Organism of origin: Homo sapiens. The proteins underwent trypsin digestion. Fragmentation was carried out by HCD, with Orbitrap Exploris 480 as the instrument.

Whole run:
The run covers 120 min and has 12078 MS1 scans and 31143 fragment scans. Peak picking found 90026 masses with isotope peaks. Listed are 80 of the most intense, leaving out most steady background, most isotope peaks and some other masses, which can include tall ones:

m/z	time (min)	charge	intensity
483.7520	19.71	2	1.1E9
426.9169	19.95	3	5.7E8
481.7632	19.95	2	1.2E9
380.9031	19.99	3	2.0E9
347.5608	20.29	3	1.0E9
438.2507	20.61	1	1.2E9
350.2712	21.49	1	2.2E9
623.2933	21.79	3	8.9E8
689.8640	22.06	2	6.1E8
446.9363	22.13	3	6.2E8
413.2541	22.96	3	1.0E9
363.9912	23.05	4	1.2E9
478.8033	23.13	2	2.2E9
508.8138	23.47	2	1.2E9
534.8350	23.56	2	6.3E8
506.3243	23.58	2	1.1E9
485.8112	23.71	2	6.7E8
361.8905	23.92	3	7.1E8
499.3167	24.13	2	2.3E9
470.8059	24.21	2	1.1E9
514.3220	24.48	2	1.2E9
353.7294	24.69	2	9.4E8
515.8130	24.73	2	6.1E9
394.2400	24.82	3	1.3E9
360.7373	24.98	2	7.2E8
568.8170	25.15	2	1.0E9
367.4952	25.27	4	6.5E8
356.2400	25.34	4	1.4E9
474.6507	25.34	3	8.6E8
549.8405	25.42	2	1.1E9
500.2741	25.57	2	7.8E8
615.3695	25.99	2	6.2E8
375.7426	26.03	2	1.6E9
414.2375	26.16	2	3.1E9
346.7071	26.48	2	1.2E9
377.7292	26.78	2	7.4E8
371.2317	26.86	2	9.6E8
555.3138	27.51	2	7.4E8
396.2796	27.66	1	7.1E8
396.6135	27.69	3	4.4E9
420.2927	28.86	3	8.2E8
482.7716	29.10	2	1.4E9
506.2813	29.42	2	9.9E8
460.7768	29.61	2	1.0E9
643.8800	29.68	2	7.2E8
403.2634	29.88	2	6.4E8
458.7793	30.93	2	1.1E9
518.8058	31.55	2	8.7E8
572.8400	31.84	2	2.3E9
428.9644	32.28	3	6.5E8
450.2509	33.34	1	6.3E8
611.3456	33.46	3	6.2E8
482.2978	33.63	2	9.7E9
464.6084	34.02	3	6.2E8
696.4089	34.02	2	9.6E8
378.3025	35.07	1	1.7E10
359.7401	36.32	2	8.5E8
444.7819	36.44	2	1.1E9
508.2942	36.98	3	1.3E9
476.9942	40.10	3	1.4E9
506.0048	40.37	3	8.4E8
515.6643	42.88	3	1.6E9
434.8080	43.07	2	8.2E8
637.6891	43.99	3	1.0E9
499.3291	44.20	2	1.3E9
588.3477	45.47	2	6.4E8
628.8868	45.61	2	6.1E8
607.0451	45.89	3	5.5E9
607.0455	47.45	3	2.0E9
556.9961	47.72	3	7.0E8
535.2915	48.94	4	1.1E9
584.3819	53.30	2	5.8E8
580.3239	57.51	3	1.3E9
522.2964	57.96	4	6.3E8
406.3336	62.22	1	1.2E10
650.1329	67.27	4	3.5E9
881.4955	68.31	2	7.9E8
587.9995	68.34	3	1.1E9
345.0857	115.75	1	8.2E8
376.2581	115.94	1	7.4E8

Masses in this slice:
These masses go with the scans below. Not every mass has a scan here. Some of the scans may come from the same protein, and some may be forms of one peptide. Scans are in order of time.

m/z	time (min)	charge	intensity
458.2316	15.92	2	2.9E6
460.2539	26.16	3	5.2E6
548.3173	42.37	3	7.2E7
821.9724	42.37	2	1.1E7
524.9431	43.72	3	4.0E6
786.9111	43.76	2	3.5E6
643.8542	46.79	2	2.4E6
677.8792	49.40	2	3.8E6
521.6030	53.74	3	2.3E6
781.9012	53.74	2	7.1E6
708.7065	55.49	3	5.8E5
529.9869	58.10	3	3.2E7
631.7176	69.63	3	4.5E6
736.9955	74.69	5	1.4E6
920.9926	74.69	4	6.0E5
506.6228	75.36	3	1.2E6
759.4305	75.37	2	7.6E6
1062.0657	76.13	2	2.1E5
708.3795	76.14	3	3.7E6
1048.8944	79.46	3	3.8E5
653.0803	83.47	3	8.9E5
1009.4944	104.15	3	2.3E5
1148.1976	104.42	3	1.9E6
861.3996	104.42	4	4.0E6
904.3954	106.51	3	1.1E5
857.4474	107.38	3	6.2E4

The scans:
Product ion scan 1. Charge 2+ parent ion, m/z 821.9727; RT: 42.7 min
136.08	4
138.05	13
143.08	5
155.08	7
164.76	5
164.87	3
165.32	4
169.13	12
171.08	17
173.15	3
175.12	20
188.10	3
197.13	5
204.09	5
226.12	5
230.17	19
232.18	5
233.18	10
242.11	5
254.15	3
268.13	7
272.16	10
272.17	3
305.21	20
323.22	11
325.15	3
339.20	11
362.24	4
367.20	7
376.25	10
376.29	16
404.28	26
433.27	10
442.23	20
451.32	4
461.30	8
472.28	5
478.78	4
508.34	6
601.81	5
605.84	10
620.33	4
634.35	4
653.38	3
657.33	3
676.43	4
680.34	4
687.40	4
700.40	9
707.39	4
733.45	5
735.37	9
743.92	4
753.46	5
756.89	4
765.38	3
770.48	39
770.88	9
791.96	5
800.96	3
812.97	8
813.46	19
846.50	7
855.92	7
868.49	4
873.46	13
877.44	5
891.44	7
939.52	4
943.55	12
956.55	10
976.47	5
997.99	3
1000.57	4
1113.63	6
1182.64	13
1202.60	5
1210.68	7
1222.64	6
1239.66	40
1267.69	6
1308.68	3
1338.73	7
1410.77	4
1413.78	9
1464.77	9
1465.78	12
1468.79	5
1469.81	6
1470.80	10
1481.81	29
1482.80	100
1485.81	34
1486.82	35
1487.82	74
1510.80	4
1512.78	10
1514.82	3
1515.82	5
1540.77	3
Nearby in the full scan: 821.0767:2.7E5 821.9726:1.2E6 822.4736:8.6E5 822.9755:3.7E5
Peak assignments: 175.12 -> y1, 770.48 -> y3, 956.55 -> y5, 478.78 -> y5^2, 1182.64 -> y7, 1239.66 -> y8, 620.33 -> y8^2, 404.28 -> b1, 461.30 -> b2, 687.40 -> b4, 873.46 -> b6, 653.38 -> b7^2, 753.46 -> y3-NH3, 868.49 -> y4-NH3, 939.52 -> y5-NH3, 1222.64 -> y8-NH3, 376.29 -> a1, 812.97 -> precursor-H2O^2, 813.46 -> precursor-NH3^2, 136.08 -> immonium Y, 305.21 -> intact tag
Potential peptides:
* [+304.2071]-VGPEADK[+304.2071]YR, probability 0.98

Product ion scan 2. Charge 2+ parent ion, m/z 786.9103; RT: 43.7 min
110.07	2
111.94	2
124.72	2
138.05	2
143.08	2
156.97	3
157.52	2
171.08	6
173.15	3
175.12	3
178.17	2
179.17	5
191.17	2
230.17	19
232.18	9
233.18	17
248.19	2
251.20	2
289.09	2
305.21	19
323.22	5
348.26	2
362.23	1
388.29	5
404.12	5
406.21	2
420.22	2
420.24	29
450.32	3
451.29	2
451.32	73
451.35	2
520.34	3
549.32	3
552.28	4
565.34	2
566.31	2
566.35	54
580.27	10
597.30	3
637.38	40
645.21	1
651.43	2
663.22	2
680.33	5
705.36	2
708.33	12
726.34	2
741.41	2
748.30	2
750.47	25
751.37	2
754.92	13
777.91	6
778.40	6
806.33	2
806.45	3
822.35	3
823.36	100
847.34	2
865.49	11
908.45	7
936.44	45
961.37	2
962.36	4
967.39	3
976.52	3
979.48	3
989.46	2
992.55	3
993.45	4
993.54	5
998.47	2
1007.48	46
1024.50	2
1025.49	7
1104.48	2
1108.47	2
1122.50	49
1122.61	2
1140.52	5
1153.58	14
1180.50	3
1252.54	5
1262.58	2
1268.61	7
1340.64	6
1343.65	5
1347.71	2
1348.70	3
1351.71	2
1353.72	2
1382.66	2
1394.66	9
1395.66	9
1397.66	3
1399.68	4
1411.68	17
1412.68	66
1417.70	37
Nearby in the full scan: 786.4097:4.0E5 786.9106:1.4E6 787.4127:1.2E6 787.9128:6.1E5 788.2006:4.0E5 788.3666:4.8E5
Peak assignments: 451.32 -> y1, 566.35 -> y2, 637.38 -> y3, 750.47 -> y4, 865.49 -> y5, 993.54 -> y6, 1153.58 -> y7, 420.24 -> b1, 580.27 -> b2, 708.33 -> b3, 823.36 -> b4, 936.44 -> b5, 1007.48 -> b6, 1122.50 -> b7, 549.32 -> y2-NH3, 976.52 -> y6-NH3, 806.33 -> b4-NH3, 989.46 -> b6-H2O, 1104.48 -> b7-H2O, 552.28 -> a2, 680.33 -> a3, 908.45 -> a5, 979.48 -> a6, 777.91 -> precursor-H2O^2, 778.40 -> precursor-NH3^2, 289.09 -> int C[+57.0215]Q, 404.12 -> int C[+57.0215]QD, 305.21 -> intact tag
Potential peptides:
* [+304.2071]-DC[+57.0215]QDIAN[+0.9840]K[+304.2071], probability 0.99

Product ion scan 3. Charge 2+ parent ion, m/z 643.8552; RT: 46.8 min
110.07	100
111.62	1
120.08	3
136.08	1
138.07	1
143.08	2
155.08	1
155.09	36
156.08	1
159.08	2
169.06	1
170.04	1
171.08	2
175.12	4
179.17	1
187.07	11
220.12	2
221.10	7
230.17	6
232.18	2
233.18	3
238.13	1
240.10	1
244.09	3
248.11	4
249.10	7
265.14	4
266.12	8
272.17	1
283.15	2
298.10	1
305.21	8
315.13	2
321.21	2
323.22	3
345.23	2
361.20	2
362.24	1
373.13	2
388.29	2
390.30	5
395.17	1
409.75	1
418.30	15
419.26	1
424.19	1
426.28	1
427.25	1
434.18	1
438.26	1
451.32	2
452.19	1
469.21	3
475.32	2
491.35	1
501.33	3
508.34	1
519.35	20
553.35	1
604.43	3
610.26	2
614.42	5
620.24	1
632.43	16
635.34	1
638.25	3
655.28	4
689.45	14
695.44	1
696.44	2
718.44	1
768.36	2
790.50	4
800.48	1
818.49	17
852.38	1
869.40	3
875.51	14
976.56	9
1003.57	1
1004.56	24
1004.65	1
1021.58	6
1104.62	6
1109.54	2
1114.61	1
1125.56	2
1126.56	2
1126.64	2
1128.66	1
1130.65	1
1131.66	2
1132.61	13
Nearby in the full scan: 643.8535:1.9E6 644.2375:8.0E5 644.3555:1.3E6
Peak assignments: 156.08 -> y1, 469.21 -> y4, 655.28 -> y6, 768.36 -> y7, 869.40 -> y8, 418.30 -> b1, 519.35 -> b2, 632.43 -> b3, 689.45 -> b4, 818.49 -> b5, 875.51 -> b6, 1003.57 -> b7, 138.07 -> y1-H2O, 266.12 -> y2-H2O, 395.17 -> y3-NH3, 452.19 -> y4-NH3, 638.25 -> y6-NH3, 852.38 -> y8-NH3, 501.33 -> b2-H2O, 614.42 -> b3-H2O, 800.48 -> b5-H2O, 1114.61 -> b8-NH3, 390.30 -> a1, 491.35 -> a2, 604.43 -> a3, 790.50 -> a5, 635.34 -> precursor-NH3^2, 159.08 -> int GE-CO, 169.06 -> int GE-H2O, 187.07 -> int GE, 244.09 -> int GEG, 315.13 -> int EGQ, 110.07 -> immonium H, 305.21 -> intact tag
Potential peptides:
* [+304.2071]-LTIGEGQQH, probability 0.99

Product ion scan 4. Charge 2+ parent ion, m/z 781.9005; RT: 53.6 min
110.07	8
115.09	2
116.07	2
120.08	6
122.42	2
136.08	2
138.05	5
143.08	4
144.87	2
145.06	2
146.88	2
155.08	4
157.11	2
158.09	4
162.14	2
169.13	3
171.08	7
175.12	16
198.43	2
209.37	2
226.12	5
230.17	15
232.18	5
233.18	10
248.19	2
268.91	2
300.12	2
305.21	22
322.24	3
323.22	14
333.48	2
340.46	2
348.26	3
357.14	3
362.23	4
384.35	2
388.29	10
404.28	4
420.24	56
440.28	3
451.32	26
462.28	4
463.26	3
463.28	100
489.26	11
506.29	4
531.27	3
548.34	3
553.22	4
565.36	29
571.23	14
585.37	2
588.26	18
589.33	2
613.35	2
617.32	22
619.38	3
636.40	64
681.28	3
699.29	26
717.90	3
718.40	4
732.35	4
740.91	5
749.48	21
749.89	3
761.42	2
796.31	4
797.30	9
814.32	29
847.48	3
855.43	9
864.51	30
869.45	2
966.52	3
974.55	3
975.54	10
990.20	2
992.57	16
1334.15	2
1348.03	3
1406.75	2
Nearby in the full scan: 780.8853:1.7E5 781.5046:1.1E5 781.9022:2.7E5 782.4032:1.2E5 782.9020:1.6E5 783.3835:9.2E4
Peak assignments: 451.32 -> y1, 565.36 -> y2, 636.40 -> y3, 749.48 -> y4, 864.51 -> y5, 992.57 -> y6, 420.24 -> b1, 571.23 -> b2, 699.29 -> b3, 814.32 -> b4, 548.34 -> y2-NH3, 619.38 -> y3-NH3, 847.48 -> y5-NH3, 974.55 -> y6-H2O, 975.54 -> y6-NH3, 553.22 -> b2-H2O, 681.28 -> b3-H2O, 796.31 -> b4-H2O, 797.30 -> b4-NH3, 305.21 -> intact tag
Potential peptides:
* [+304.2071]-DC[+47.9847]QDIANK[+304.2071], probability 0.90

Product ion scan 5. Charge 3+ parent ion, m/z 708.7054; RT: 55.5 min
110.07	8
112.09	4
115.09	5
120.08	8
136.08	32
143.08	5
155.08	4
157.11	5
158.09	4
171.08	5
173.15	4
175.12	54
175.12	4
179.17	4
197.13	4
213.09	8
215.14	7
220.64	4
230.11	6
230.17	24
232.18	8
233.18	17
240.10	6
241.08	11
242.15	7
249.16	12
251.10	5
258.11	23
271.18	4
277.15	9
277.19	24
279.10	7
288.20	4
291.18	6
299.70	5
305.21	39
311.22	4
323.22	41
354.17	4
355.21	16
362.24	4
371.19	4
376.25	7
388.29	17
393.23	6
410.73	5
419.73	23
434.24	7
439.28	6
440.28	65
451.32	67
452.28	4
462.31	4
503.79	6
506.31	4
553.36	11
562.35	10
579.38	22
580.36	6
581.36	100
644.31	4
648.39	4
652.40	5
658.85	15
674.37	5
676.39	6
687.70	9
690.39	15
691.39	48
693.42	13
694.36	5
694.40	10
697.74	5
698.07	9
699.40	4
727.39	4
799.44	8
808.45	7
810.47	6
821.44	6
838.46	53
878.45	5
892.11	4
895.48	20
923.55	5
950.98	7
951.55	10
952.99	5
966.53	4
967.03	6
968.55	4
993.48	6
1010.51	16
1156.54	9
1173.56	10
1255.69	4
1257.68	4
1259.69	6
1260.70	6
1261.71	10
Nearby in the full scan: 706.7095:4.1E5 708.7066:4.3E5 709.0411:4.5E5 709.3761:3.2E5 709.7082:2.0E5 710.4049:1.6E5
Peak assignments: 451.32 -> y1, 579.38 -> y2, 693.42 -> y3, 808.45 -> y4, 895.48 -> y5, 1010.51 -> y6, 1173.56 -> y7, 581.36 -> b2, 838.46 -> b4, 951.55 -> b5, 562.35 -> y2-NH3, 676.39 -> y3-NH3, 878.45 -> y5-NH3, 993.48 -> y6-NH3, 1156.54 -> y7-NH3, 821.44 -> b4-NH3, 440.28 -> a1, 553.36 -> a2, 810.47 -> a4, 923.55 -> a5, 371.19 -> int LQE, 136.08 -> immonium Y, 305.21 -> intact tag
Potential peptides:
* [+304.2071]-YLQEIYN[+0.9840]SN[+0.9840]NQK[+304.2071], probability 0.85
* [+304.2071]-YLQEIYN[+0.9840]SNN[+0.9840]QK[+304.2071], probability 0.15
The doubt is over which residue is modified.

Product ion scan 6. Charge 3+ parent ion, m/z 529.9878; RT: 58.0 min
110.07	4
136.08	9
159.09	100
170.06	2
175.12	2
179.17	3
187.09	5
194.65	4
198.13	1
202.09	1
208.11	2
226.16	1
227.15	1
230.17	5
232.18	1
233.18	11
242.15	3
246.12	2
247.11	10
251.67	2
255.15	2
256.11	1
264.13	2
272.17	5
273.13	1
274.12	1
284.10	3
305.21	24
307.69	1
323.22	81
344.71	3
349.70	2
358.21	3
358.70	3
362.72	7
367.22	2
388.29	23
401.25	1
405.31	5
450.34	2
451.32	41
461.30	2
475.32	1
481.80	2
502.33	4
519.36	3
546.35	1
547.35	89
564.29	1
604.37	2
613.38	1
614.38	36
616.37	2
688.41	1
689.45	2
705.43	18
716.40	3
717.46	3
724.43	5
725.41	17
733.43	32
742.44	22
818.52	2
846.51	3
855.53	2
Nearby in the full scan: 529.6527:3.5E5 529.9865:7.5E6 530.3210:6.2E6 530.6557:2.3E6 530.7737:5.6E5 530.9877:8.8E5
Peak assignments: 451.32 -> y1, 226.16 -> y1^2, 614.38 -> y2, 307.69 -> y2^2, 742.44 -> y3, 855.53 -> y4, 547.35 -> b2, 733.43 -> b3, 367.22 -> b3^2, 846.51 -> b4, 724.43 -> y3-H2O, 725.41 -> y3-NH3, 716.40 -> b3-NH3, 358.21 -> b3-H2O^2, 358.70 -> b3-NH3^2, 405.31 -> a1, 519.36 -> a2, 705.43 -> a3, 818.52 -> a4, 242.15 -> int IQ, 136.08 -> immonium Y, 159.09 -> immonium W, 305.21 -> intact tag
Potential peptides:
* K[+304.2071]NWIQYK[+304.2071], probability 0.70

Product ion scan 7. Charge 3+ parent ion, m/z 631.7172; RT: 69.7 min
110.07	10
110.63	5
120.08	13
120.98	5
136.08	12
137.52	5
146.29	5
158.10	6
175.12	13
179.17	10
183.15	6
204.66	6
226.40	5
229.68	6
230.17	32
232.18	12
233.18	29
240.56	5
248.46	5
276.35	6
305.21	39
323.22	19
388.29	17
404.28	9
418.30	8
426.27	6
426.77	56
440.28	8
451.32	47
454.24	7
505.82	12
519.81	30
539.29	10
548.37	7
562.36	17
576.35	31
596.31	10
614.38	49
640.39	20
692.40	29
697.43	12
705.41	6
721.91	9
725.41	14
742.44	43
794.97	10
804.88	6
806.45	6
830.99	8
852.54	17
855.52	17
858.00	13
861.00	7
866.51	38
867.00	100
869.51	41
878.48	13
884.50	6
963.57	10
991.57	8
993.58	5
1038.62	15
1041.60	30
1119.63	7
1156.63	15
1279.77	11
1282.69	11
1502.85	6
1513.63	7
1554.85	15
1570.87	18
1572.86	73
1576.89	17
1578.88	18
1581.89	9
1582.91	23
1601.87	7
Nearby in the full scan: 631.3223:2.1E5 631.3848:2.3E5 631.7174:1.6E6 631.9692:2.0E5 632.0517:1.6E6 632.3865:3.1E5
Peak assignments: 451.32 -> y1, 614.38 -> y2, 742.44 -> y3, 855.52 -> y4, 1041.60 -> y5, 1156.63 -> y6, 852.54 -> b2, 426.77 -> b2^2, 1038.62 -> b3, 519.81 -> b3^2, 576.35 -> b4^2, 1279.77 -> b5, 640.39 -> b5^2, 721.91 -> b6^2, 725.41 -> y3-NH3, 136.08 -> immonium Y, 305.21 -> intact tag
Potential peptides:
* [+304.2071]-K[+304.2071]N[+0.9840]WIQYK[+304.2071], probability 0.99

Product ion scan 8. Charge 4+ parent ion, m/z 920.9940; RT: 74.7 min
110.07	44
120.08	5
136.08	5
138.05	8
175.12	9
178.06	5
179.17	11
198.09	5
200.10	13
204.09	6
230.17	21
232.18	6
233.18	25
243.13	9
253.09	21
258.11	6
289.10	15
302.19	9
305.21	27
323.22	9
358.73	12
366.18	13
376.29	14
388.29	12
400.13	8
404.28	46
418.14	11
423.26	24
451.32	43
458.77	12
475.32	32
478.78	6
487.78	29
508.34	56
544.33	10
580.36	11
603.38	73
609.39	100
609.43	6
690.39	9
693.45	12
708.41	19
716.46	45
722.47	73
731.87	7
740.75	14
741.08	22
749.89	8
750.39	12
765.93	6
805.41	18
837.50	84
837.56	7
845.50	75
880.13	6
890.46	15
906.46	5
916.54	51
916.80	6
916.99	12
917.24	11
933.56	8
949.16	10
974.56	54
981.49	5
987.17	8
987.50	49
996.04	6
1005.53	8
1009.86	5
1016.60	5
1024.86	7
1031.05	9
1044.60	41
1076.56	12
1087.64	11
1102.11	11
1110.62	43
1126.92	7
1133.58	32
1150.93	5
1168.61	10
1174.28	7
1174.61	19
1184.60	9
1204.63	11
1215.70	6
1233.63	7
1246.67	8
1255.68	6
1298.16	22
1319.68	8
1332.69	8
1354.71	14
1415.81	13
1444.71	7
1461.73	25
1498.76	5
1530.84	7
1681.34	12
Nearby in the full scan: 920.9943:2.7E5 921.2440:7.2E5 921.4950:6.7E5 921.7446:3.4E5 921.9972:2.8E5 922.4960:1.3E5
Peak assignments: 451.32 -> y1, 508.34 -> y2, 609.39 -> y3, 722.47 -> y4, 837.50 -> y5, 974.56 -> y6, 487.78 -> y6^2, 1087.64 -> y7, 544.33 -> y7^2, 1215.70 -> y8, 1415.81 -> y10, 708.41 -> y10^2, 1530.84 -> y11, 765.93 -> y11^2, 1110.62 -> y14^2, 740.75 -> y14^3, 404.28 -> b1, 475.32 -> b2, 603.38 -> b3, 716.46 -> b4, 845.50 -> b5, 916.54 -> b6, 1044.60 -> b7, 1204.63 -> b8, 1332.69 -> b9, 1461.73 -> b10, 1133.58 -> b14^2, 1233.63 -> b16^2, 987.17 -> b20^3, 1024.86 -> b21^3, 478.78 -> y6-H2O^2, 1102.11 -> y14-NH3^2, 1444.71 -> b10-NH3, 376.29 -> a1, 1016.60 -> a7, 200.10 -> int AQ, 243.13 -> int LE, 253.09 -> int HD, 258.11 -> int QE, 289.10 -> int QC[+57.0215], 366.18 -> int IHD, 400.13 -> int C[+57.0215]QE-H2O, 418.14 -> int C[+57.0215]QE, 690.39 -> int PC[+57.0215]K[+304.2071], 805.41 -> int PC[+57.0215]K[+304.2071]D, 906.46 -> int PC[+57.0215]K[+304.2071]DT, 1005.53 -> int PC[+57.0215]K[+304.2071]DTV, 110.07 -> immonium H, 305.21 -> intact tag, 741.08 -> y14^3 M+1
Potential peptides:
* [+304.2071]-VAQLEAQC[+57.0215]QEPC[+57.0215]K[+304.2071]DTVQIHDITGK[+304.2071], probability 0.99

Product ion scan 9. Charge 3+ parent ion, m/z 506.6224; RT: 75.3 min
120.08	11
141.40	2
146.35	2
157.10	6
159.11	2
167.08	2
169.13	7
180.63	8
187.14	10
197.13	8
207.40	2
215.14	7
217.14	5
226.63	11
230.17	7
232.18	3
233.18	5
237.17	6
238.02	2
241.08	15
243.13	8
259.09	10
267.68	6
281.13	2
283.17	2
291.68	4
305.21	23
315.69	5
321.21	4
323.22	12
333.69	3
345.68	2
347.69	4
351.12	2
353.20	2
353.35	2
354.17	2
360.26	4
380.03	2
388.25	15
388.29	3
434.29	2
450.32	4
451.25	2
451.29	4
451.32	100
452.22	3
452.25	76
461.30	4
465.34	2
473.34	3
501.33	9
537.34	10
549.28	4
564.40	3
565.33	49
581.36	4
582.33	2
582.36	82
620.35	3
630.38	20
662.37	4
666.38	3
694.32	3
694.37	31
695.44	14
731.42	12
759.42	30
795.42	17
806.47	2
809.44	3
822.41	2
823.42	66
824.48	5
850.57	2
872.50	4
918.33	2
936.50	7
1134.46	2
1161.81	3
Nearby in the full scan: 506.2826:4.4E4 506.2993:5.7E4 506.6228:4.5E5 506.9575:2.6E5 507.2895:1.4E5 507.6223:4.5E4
Peak assignments: 451.32 -> y1, 582.36 -> y2, 291.68 -> y2^2, 695.44 -> y3, 824.48 -> y4, 452.25 -> b1, 565.33 -> b2, 694.37 -> b3, 823.42 -> b4, 936.50 -> b5, 434.29 -> y1-NH3, 283.17 -> y2-NH3^2, 806.47 -> y4-H2O, 501.33 -> b2-CH4SO, 630.38 -> b3-CH4SO, 759.42 -> b4-CH4SO, 872.50 -> b5-CH4SO, 537.34 -> a2, 666.38 -> a3, 795.42 -> a4, 215.14 -> int LE-CO, 241.08 -> int EE-H2O, 243.13 -> int LE, 259.09 -> int EE, 305.21 -> intact tag
Potential peptides:
* [+304.2071]-M[+15.9949]LEEIMK[+304.2071], probability 0.99

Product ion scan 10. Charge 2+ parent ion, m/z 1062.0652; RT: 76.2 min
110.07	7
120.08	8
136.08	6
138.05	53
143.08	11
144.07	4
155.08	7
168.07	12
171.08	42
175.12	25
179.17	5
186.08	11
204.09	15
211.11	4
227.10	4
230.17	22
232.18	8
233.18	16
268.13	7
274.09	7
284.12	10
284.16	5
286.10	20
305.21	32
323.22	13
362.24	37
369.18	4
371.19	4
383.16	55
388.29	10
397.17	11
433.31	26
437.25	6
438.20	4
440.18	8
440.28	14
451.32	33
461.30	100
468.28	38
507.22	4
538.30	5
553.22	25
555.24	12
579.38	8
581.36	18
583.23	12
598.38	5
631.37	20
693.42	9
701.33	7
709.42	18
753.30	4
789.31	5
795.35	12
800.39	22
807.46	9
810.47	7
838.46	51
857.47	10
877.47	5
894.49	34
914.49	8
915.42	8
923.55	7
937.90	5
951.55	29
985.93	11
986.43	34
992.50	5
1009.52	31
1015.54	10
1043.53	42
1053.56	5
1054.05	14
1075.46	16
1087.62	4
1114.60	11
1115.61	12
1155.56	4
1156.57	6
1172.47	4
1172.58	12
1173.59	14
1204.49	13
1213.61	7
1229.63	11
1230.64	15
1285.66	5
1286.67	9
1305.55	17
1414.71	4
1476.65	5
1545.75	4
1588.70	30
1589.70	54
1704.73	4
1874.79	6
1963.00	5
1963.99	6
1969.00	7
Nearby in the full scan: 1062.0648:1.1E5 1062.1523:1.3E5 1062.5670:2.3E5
Compared with scan 5, this peptide measures about 0.98 Da lighter. The peaks in common include that scan's b2, b4, b5, y1, y2 and y3. Moved by the same mass: that scan's y4 to 807.46, y5 to 894.49, y6 to 1009.52, y7 to 1172.58.
Peak assignments: 451.32 -> y1, 579.38 -> y2, 693.42 -> y3, 807.46 -> y4, 894.49 -> y5, 1009.52 -> y6, 1172.58 -> y7, 1285.66 -> y8, 1414.71 -> y9, 468.28 -> b1, 581.36 -> b2, 709.42 -> b3, 838.46 -> b4, 951.55 -> b5, 1114.60 -> b6, 1229.63 -> b7, 433.31 -> y1-H2O, 877.47 -> y5-NH3, 992.50 -> y6-NH3, 1155.56 -> y7-NH3, 440.28 -> a1, 810.47 -> a4, 923.55 -> a5, 371.19 -> int LQE, 136.08 -> immonium Y, 305.21 -> intact tag, 1115.61 -> b6 M+1, 1173.59 -> y7 M+1, 1230.64 -> b7 M+1
Potential peptides:
* [+304.2071]-YLQEIYN[+0.9840]SNNQK[+304.2071], probability 0.99

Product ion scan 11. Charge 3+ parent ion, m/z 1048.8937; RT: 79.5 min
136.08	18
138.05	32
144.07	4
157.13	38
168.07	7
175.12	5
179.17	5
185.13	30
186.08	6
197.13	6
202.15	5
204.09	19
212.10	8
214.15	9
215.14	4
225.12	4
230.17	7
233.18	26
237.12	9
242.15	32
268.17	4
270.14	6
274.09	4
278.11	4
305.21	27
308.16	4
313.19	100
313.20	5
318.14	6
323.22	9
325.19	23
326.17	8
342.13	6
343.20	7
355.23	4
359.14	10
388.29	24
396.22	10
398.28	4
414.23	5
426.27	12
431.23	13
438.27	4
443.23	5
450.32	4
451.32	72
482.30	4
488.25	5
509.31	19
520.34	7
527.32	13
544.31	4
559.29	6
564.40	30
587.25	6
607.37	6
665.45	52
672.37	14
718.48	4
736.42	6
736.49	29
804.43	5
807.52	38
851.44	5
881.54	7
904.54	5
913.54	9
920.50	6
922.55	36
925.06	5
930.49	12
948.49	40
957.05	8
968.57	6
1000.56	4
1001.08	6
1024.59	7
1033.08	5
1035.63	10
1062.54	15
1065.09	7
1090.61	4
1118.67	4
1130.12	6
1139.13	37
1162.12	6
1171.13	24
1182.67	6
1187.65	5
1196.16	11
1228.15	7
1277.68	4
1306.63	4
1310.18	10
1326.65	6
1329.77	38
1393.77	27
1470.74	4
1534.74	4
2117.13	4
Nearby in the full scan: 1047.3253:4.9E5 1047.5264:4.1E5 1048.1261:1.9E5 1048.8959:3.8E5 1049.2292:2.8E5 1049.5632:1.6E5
Peak assignments: 451.32 -> y1, 564.40 -> y2, 665.45 -> y3, 736.49 -> y4, 807.52 -> y5, 922.55 -> y6, 1035.63 -> y7, 1182.67 -> y8, 1393.77 -> y10, 913.54 -> y11^2, 957.05 -> y12^2, 1000.56 -> y13^2, 1065.09 -> y14^2, 1171.13 -> y16^2, 1228.15 -> y17^2, 185.13 -> b2, 313.19 -> b3, 426.27 -> b4, 527.32 -> b5, 804.43 -> b7, 718.48 -> y4-H2O, 904.54 -> y6-H2O, 1118.67 -> y8-CH4SO, 1329.77 -> y10-CH4SO, 881.54 -> y11-CH4SO^2, 925.06 -> y12-CH4SO^2, 968.57 -> y13-CH4SO^2, 1033.08 -> y14-CH4SO^2, 1139.13 -> y16-CH4SO^2, 1162.12 -> y16-H2O^2, 1196.16 -> y17-CH4SO^2, 509.31 -> b5-H2O, 672.37 -> b6-H2O, 157.13 -> a2, 398.28 -> a4, 197.13 -> int LT-H2O, 212.10 -> int NP, 214.15 -> int IQ-CO, 215.14 -> int LT, 242.15 -> int IQ, 278.11 -> int YN, 325.19 -> int QLT-H2O, 342.13 -> int PDE, 343.20 -> int QLT, 355.23 -> int IQL, 359.14 -> int PNM[+15.9949], 520.34 -> int SK[+304.2071], 587.25 -> int PNM[+15.9949]ID, 607.37 -> int SSK[+304.2071], 736.42 -> int ESSK[+304.2071], 948.49 -> int PDESSK[+304.2071], 136.08 -> immonium Y, 305.21 -> intact tag
Potential peptides:
* AIQLTYNPDESSK[+304.2071]PNM[+15.9949]IDAATLK[+304.2071], probability 0.95
* AIQLTYNPDESSK[+304.2071]P[+15.9949]NMIDAATLK[+304.2071], probability 0.05
The doubt is over which residue is modified.

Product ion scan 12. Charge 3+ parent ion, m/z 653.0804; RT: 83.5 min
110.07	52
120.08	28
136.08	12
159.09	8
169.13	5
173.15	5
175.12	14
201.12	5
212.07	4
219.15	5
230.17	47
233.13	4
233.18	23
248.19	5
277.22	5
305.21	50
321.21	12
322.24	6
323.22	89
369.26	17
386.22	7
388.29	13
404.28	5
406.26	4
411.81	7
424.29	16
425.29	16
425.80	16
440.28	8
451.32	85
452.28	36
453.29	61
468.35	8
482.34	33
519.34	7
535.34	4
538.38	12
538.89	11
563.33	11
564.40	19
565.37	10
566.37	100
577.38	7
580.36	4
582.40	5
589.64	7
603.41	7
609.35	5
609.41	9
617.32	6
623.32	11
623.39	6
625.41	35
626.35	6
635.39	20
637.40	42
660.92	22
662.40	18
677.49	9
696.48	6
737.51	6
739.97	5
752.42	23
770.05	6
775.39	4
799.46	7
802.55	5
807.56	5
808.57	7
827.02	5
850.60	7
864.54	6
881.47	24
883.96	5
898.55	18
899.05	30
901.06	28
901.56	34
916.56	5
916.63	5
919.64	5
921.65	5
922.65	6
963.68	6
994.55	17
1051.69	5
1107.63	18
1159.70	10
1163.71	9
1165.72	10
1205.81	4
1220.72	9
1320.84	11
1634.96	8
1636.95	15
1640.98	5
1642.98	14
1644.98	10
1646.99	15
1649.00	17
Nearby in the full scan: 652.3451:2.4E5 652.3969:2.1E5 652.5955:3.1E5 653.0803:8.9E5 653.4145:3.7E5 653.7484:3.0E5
Peak assignments: 451.32 -> y1, 637.40 -> y2, 752.42 -> y3, 881.47 -> y4, 994.55 -> y5, 1107.63 -> y6, 1220.72 -> y7, 737.51 -> b1, 369.26 -> b1^2, 850.60 -> b2, 425.80 -> b2^2, 963.68 -> b3, 482.34 -> b3^2, 538.89 -> b4^2, 1205.81 -> b5, 603.41 -> b5^2, 1320.84 -> b6, 660.92 -> b6^2, 159.09 -> immonium W, 305.21 -> intact tag
Potential peptides:
* [+304.2071]-K[+304.2071]ILIEDWK[+304.2071], probability 0.99

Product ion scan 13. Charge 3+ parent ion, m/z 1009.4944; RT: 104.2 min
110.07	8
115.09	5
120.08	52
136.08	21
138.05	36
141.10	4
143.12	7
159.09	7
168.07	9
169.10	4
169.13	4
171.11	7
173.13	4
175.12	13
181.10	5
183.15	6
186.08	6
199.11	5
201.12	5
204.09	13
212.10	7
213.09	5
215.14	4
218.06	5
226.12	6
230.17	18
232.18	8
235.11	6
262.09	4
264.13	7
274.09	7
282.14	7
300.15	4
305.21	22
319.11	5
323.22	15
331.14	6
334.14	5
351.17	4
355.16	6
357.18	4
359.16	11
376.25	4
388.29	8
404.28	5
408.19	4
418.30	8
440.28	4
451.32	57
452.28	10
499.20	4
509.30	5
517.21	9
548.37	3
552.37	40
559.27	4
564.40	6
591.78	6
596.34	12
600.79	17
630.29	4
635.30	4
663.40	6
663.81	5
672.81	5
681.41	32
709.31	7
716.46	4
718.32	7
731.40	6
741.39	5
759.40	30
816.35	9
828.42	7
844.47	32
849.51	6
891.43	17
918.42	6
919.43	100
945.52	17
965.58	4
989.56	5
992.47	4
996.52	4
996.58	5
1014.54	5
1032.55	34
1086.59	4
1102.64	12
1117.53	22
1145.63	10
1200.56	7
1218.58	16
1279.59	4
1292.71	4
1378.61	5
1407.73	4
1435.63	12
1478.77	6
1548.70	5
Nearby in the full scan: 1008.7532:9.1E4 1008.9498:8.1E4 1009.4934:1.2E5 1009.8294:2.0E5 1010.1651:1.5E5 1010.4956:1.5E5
Peak assignments: 451.32 -> y1, 552.37 -> y2, 681.41 -> y3, 844.47 -> y4, 945.52 -> y5, 1032.55 -> y6, 1145.63 -> y7, 1292.71 -> y8, 1407.73 -> y9, 1478.77 -> y10, 452.28 -> b1, 509.30 -> b2, 596.34 -> b3, 759.40 -> b4, 919.43 -> b5, 1117.53 -> b7, 1218.58 -> b8, 1378.61 -> b9, 1435.63 -> b10, 1548.70 -> b11, 663.40 -> y3-H2O, 1014.54 -> y6-H2O, 1279.59 -> y20-NH3^2, 741.39 -> b4-H2O, 1200.56 -> b8-H2O, 731.40 -> a4, 891.43 -> a5, 143.12 -> int GI-CO, 171.11 -> int GI, 173.13 -> int LS-CO, 181.10 -> int PT-H2O, 199.11 -> int PT, 201.12 -> int LS, 218.06 -> int C[+57.0215]G, 262.09 -> int TC[+57.0215], 282.14 -> int PTT-H2O, 300.15 -> int PTT, 319.11 -> int TC[+57.0215]G, 331.14 -> int C[+57.0215]GI, 334.14 -> int ADF, 357.18 -> int GIAD, 517.21 -> int PTTC[+57.0215]G, 630.29 -> int PTTC[+57.0215]GI, 120.08 -> immonium F, 136.08 -> immonium Y, 305.21 -> intact tag
Potential peptides:
* [+304.2071]-FGSYC[+57.0215]PTTC[+57.0215]GIADFLSTYQ[+0.9840]TK[+304.2071], probability 0.99

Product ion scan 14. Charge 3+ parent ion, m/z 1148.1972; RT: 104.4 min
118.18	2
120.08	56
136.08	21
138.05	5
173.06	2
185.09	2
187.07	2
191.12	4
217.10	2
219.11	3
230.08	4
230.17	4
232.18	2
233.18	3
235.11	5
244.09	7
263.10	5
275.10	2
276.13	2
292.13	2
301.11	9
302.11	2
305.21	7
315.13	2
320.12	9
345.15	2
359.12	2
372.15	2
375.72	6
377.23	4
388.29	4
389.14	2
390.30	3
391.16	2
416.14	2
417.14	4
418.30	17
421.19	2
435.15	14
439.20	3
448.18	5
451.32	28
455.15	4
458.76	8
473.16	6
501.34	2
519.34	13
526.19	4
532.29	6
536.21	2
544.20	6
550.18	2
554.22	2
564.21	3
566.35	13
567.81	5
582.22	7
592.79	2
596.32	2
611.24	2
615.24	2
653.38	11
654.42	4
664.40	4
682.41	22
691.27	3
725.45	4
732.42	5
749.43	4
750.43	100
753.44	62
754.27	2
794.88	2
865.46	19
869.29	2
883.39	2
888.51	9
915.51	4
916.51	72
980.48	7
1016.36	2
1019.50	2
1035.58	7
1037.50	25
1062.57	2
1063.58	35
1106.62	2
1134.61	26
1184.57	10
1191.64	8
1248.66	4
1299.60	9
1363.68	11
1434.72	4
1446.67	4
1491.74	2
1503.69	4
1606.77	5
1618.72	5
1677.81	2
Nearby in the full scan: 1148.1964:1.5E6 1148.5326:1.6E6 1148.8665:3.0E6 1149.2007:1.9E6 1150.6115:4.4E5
Peak assignments: 451.32 -> y1, 566.35 -> y2, 653.38 -> y3, 750.43 -> y4, 375.72 -> y4^2, 865.46 -> y5, 980.48 -> y6, 1037.50 -> y7, 1184.57 -> y8, 592.79 -> y8^2, 1299.60 -> y9, 1446.67 -> y10, 1503.69 -> y11, 1618.72 -> y12, 883.39 -> y13^2, 418.30 -> b1, 519.34 -> b2, 682.41 -> b3, 753.44 -> b4, 916.51 -> b5, 1063.58 -> b6, 1134.61 -> b7, 1191.64 -> b8, 1248.66 -> b9, 1363.68 -> b10, 1434.72 -> b11, 1491.74 -> b12, 1606.77 -> b13, 1677.81 -> b14, 732.42 -> y4-H2O, 1019.50 -> y7-H2O, 501.34 -> b2-H2O, 664.40 -> b3-H2O, 390.30 -> a1, 654.42 -> a3, 725.45 -> a4, 888.51 -> a5, 1035.58 -> a6, 1106.62 -> a7, 173.06 -> int GD, 185.09 -> int PS, 187.07 -> int DA, 191.12 -> int FA-CO, 219.11 -> int FA, 230.08 -> int GGD, 235.11 -> int YA, 244.09 -> int GDA, 263.10 -> int FD, 276.13 -> int FAG, 301.11 -> int AGGD, 315.13 -> int AGDA, 320.12 -> int FDG, 359.12 -> int DAGD, 391.16 -> int GDAF, 435.15 -> int DGFD, 439.20 -> int YFAG, 120.08 -> immonium F, 136.08 -> immonium Y, 305.21 -> intact tag
Potential peptides:
* [+304.2071]-LTYAYFAGGDAGDAFDGFDFGDDPSDK[+304.2071], probability 0.99

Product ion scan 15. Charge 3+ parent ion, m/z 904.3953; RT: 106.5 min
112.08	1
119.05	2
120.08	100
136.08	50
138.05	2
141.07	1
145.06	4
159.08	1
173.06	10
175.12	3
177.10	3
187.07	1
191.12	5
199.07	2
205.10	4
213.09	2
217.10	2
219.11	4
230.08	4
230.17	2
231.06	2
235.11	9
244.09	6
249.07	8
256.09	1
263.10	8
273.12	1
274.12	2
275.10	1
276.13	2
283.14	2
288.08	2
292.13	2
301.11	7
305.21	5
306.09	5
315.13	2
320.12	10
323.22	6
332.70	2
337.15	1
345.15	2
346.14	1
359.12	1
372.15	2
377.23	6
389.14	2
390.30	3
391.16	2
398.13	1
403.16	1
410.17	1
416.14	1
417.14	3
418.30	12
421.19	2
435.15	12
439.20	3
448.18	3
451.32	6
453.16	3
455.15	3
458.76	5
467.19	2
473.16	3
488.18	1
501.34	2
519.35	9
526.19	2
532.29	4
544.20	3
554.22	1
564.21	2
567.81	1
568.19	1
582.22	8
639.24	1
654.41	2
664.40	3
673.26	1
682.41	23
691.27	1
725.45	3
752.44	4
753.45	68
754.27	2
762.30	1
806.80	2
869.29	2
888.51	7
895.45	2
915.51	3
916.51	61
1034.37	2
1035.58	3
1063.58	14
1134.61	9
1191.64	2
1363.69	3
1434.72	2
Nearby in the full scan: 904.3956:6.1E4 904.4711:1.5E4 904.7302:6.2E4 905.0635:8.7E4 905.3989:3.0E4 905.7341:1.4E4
Relative to scan 14, the neutral mass is about 731.41 Da lighter. The peaks in common include scan 14's b3, b4, b5, b6, b7, b8, b10 and b11. Shifted by that mass: scan 14's y6 to 249.07 (y2 here), y7 to 306.09 (y3 here), y8 to 453.16 (y4 here), y9 to 568.19 (y5 here).
Peak assignments: 249.07 -> y2, 306.09 -> y3, 453.16 -> y4, 568.19 -> y5, 1034.37 -> y9, 418.30 -> b1, 519.35 -> b2, 682.41 -> b3, 753.45 -> b4, 916.51 -> b5, 1063.58 -> b6, 1134.61 -> b7, 1191.64 -> b8, 1363.69 -> b10, 1434.72 -> b11, 231.06 -> y2-H2O, 288.08 -> y3-H2O, 435.15 -> y4-H2O, 754.27 -> y7-H2O, 869.29 -> y8-H2O, 501.34 -> b2-H2O, 664.40 -> b3-H2O, 390.30 -> a1, 654.41 -> a3, 725.45 -> a4, 888.51 -> a5, 1035.58 -> a6, 145.06 -> int GD-CO, 159.08 -> int DA-CO, 173.06 -> int GD, 177.10 -> int GF-CO, 187.07 -> int DA, 191.12 -> int FA-CO, 205.10 -> int GF, 219.11 -> int FA, 230.08 -> int GGD, 235.11 -> int YA, 244.09 -> int GDA, 263.10 -> int FD, 276.13 -> int FAG, 301.11 -> int AGGD, 315.13 -> int AGDA, 320.12 -> int FDG, 359.12 -> int DAGD, 391.16 -> int GDAF, 410.17 -> int FDF, 439.20 -> int YFAG, 467.19 -> int FDGF, 120.08 -> immonium F, 136.08 -> immonium Y, 305.21 -> intact tag
Potential peptides:
* [+304.2071]-LTYAYFAGGDAGDAFDGFDFGDD, probability 0.99

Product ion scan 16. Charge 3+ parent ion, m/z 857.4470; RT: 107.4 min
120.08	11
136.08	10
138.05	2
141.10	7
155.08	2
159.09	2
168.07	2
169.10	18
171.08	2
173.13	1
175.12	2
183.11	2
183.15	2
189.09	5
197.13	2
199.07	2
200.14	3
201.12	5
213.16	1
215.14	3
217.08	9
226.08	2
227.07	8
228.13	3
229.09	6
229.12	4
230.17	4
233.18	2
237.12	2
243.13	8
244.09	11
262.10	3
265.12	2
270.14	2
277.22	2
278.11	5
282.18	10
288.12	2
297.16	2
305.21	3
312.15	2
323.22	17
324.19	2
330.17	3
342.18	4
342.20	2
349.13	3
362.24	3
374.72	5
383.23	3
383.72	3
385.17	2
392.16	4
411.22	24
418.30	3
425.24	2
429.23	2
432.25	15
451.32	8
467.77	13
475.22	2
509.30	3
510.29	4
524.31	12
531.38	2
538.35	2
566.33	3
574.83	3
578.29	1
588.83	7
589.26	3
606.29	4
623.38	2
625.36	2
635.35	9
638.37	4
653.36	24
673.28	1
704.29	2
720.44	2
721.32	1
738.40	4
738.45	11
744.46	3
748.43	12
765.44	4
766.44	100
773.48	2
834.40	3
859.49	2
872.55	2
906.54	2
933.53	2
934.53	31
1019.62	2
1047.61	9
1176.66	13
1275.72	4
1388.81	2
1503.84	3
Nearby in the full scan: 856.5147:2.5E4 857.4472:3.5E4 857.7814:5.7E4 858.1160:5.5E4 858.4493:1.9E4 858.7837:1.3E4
Peak assignments: 262.10 -> y2, 349.13 -> y3, 362.24 -> b1, 509.30 -> b2, 566.33 -> b3, 653.36 -> b4, 766.44 -> b5, 934.53 -> b7, 1047.61 -> b8, 1176.66 -> b9, 1275.72 -> b10, 1388.81 -> b11, 1503.84 -> b12, 244.09 -> y2-H2O, 673.28 -> y6-NH3, 635.35 -> b4-H2O, 748.43 -> b5-H2O, 625.36 -> a4, 738.45 -> a5, 906.54 -> a7, 1019.62 -> a8, 141.10 -> int PA-CO, 169.10 -> int PA, 173.13 -> int SL-CO, 183.11 -> int SL-H2O, 189.09 -> int SE-CO, 197.13 -> int LT-H2O, 199.07 -> int SE-H2O, 200.14 -> int NL-CO, 201.12 -> int SL, 213.16 -> int VL, 215.14 -> int LT, 217.08 -> int SE, 228.13 -> int NL, 229.09 -> int NN, 229.12 -> int EV, 237.12 -> int TY-CO, 243.13 -> int LE, 265.12 -> int TY, 278.11 -> int YN, 282.18 -> int LPA, 312.15 -> int DLT-H2O, 324.19 -> int LEV-H2O, 330.17 -> int DLT, 342.18 -> int NNL, 342.20 -> int LEV, 392.16 -> int YNN, 411.22 -> int PALE, 510.29 -> int PALEV, 623.38 -> int PALEVL, 120.08 -> immonium F, 136.08 -> immonium Y, 305.21 -> intact tag
Potential peptides:
* [+304.2071]-GFGSLPALEVLDLTYNNLSEN, probability 0.99

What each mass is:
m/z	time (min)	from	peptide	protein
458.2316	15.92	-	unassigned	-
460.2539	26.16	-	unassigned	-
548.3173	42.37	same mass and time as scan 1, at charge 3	[+304.2071]-VGPEADK[+304.2071]YR	FGG
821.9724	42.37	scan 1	[+304.2071]-VGPEADK[+304.2071]YR	FGG
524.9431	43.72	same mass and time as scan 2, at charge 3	[+304.2071]-DC[+57.0215]QDIAN[+0.9840]K[+304.2071]	FGG
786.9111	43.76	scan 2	[+304.2071]-DC[+57.0215]QDIAN[+0.9840]K[+304.2071]	FGG
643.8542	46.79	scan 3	[+304.2071]-LTIGEGQQH	FGG
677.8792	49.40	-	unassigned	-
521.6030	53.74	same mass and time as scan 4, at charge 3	[+304.2071]-DC[+47.9847]QDIANK[+304.2071]	FGG
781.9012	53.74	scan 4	[+304.2071]-DC[+47.9847]QDIANK[+304.2071]	FGG
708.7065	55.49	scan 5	[+304.2071]-YLQEIYN[+0.9840]SN[+0.9840]NQK[+304.2071] (site uncertain)	FGG
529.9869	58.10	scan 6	K[+304.2071]NWIQYK[+304.2071] (uncertain)	FGG, if the peptide is right
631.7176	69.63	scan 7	[+304.2071]-K[+304.2071]N[+0.9840]WIQYK[+304.2071]	FGG
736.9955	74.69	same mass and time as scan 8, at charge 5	[+304.2071]-VAQLEAQC[+57.0215]QEPC[+57.0215]K[+304.2071]DTVQIHDITGK[+304.2071]	FGG
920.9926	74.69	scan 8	[+304.2071]-VAQLEAQC[+57.0215]QEPC[+57.0215]K[+304.2071]DTVQIHDITGK[+304.2071]	FGG
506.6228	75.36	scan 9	[+304.2071]-M[+15.9949]LEEIMK[+304.2071]	FGG
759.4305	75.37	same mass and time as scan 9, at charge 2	[+304.2071]-M[+15.9949]LEEIMK[+304.2071]	FGG
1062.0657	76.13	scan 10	[+304.2071]-YLQEIYN[+0.9840]SNNQK[+304.2071]	FGG
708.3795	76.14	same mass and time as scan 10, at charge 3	[+304.2071]-YLQEIYN[+0.9840]SNNQK[+304.2071]	FGG
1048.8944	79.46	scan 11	AIQLTYNPDESSK[+304.2071]PNM[+15.9949]IDAATLK[+304.2071] (site uncertain)	FGG
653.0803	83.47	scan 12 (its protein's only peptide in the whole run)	[+304.2071]-K[+304.2071]ILIEDWK[+304.2071]	PRKCSH (rests on one peptide)
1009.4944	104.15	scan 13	[+304.2071]-FGSYC[+57.0215]PTTC[+57.0215]GIADFLSTYQ[+0.9840]TK[+304.2071]	FGG
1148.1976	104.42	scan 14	[+304.2071]-LTYAYFAGGDAGDAFDGFDFGDDPSDK[+304.2071]	FGG
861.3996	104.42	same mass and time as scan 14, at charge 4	[+304.2071]-LTYAYFAGGDAGDAFDGFDFGDDPSDK[+304.2071]	FGG
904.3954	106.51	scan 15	[+304.2071]-LTYAYFAGGDAGDAFDGFDFGDD	FGG
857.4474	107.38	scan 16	[+304.2071]-GFGSLPALEVLDLTYNNLSEN	RSU1

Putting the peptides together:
- Scans 1, 2, 3, 4, 5, 7, 8, 9, 10, 11, 13, 14 and 15: 11 peptides of Fibrinogen gamma chain (FGG, P02679). These scans cover residues 41-61, 89-111, 115-121, 135-146, 154-185, 232-238, 293-328 and 418-426 of its 453 residues. Scan 6 may belong here too.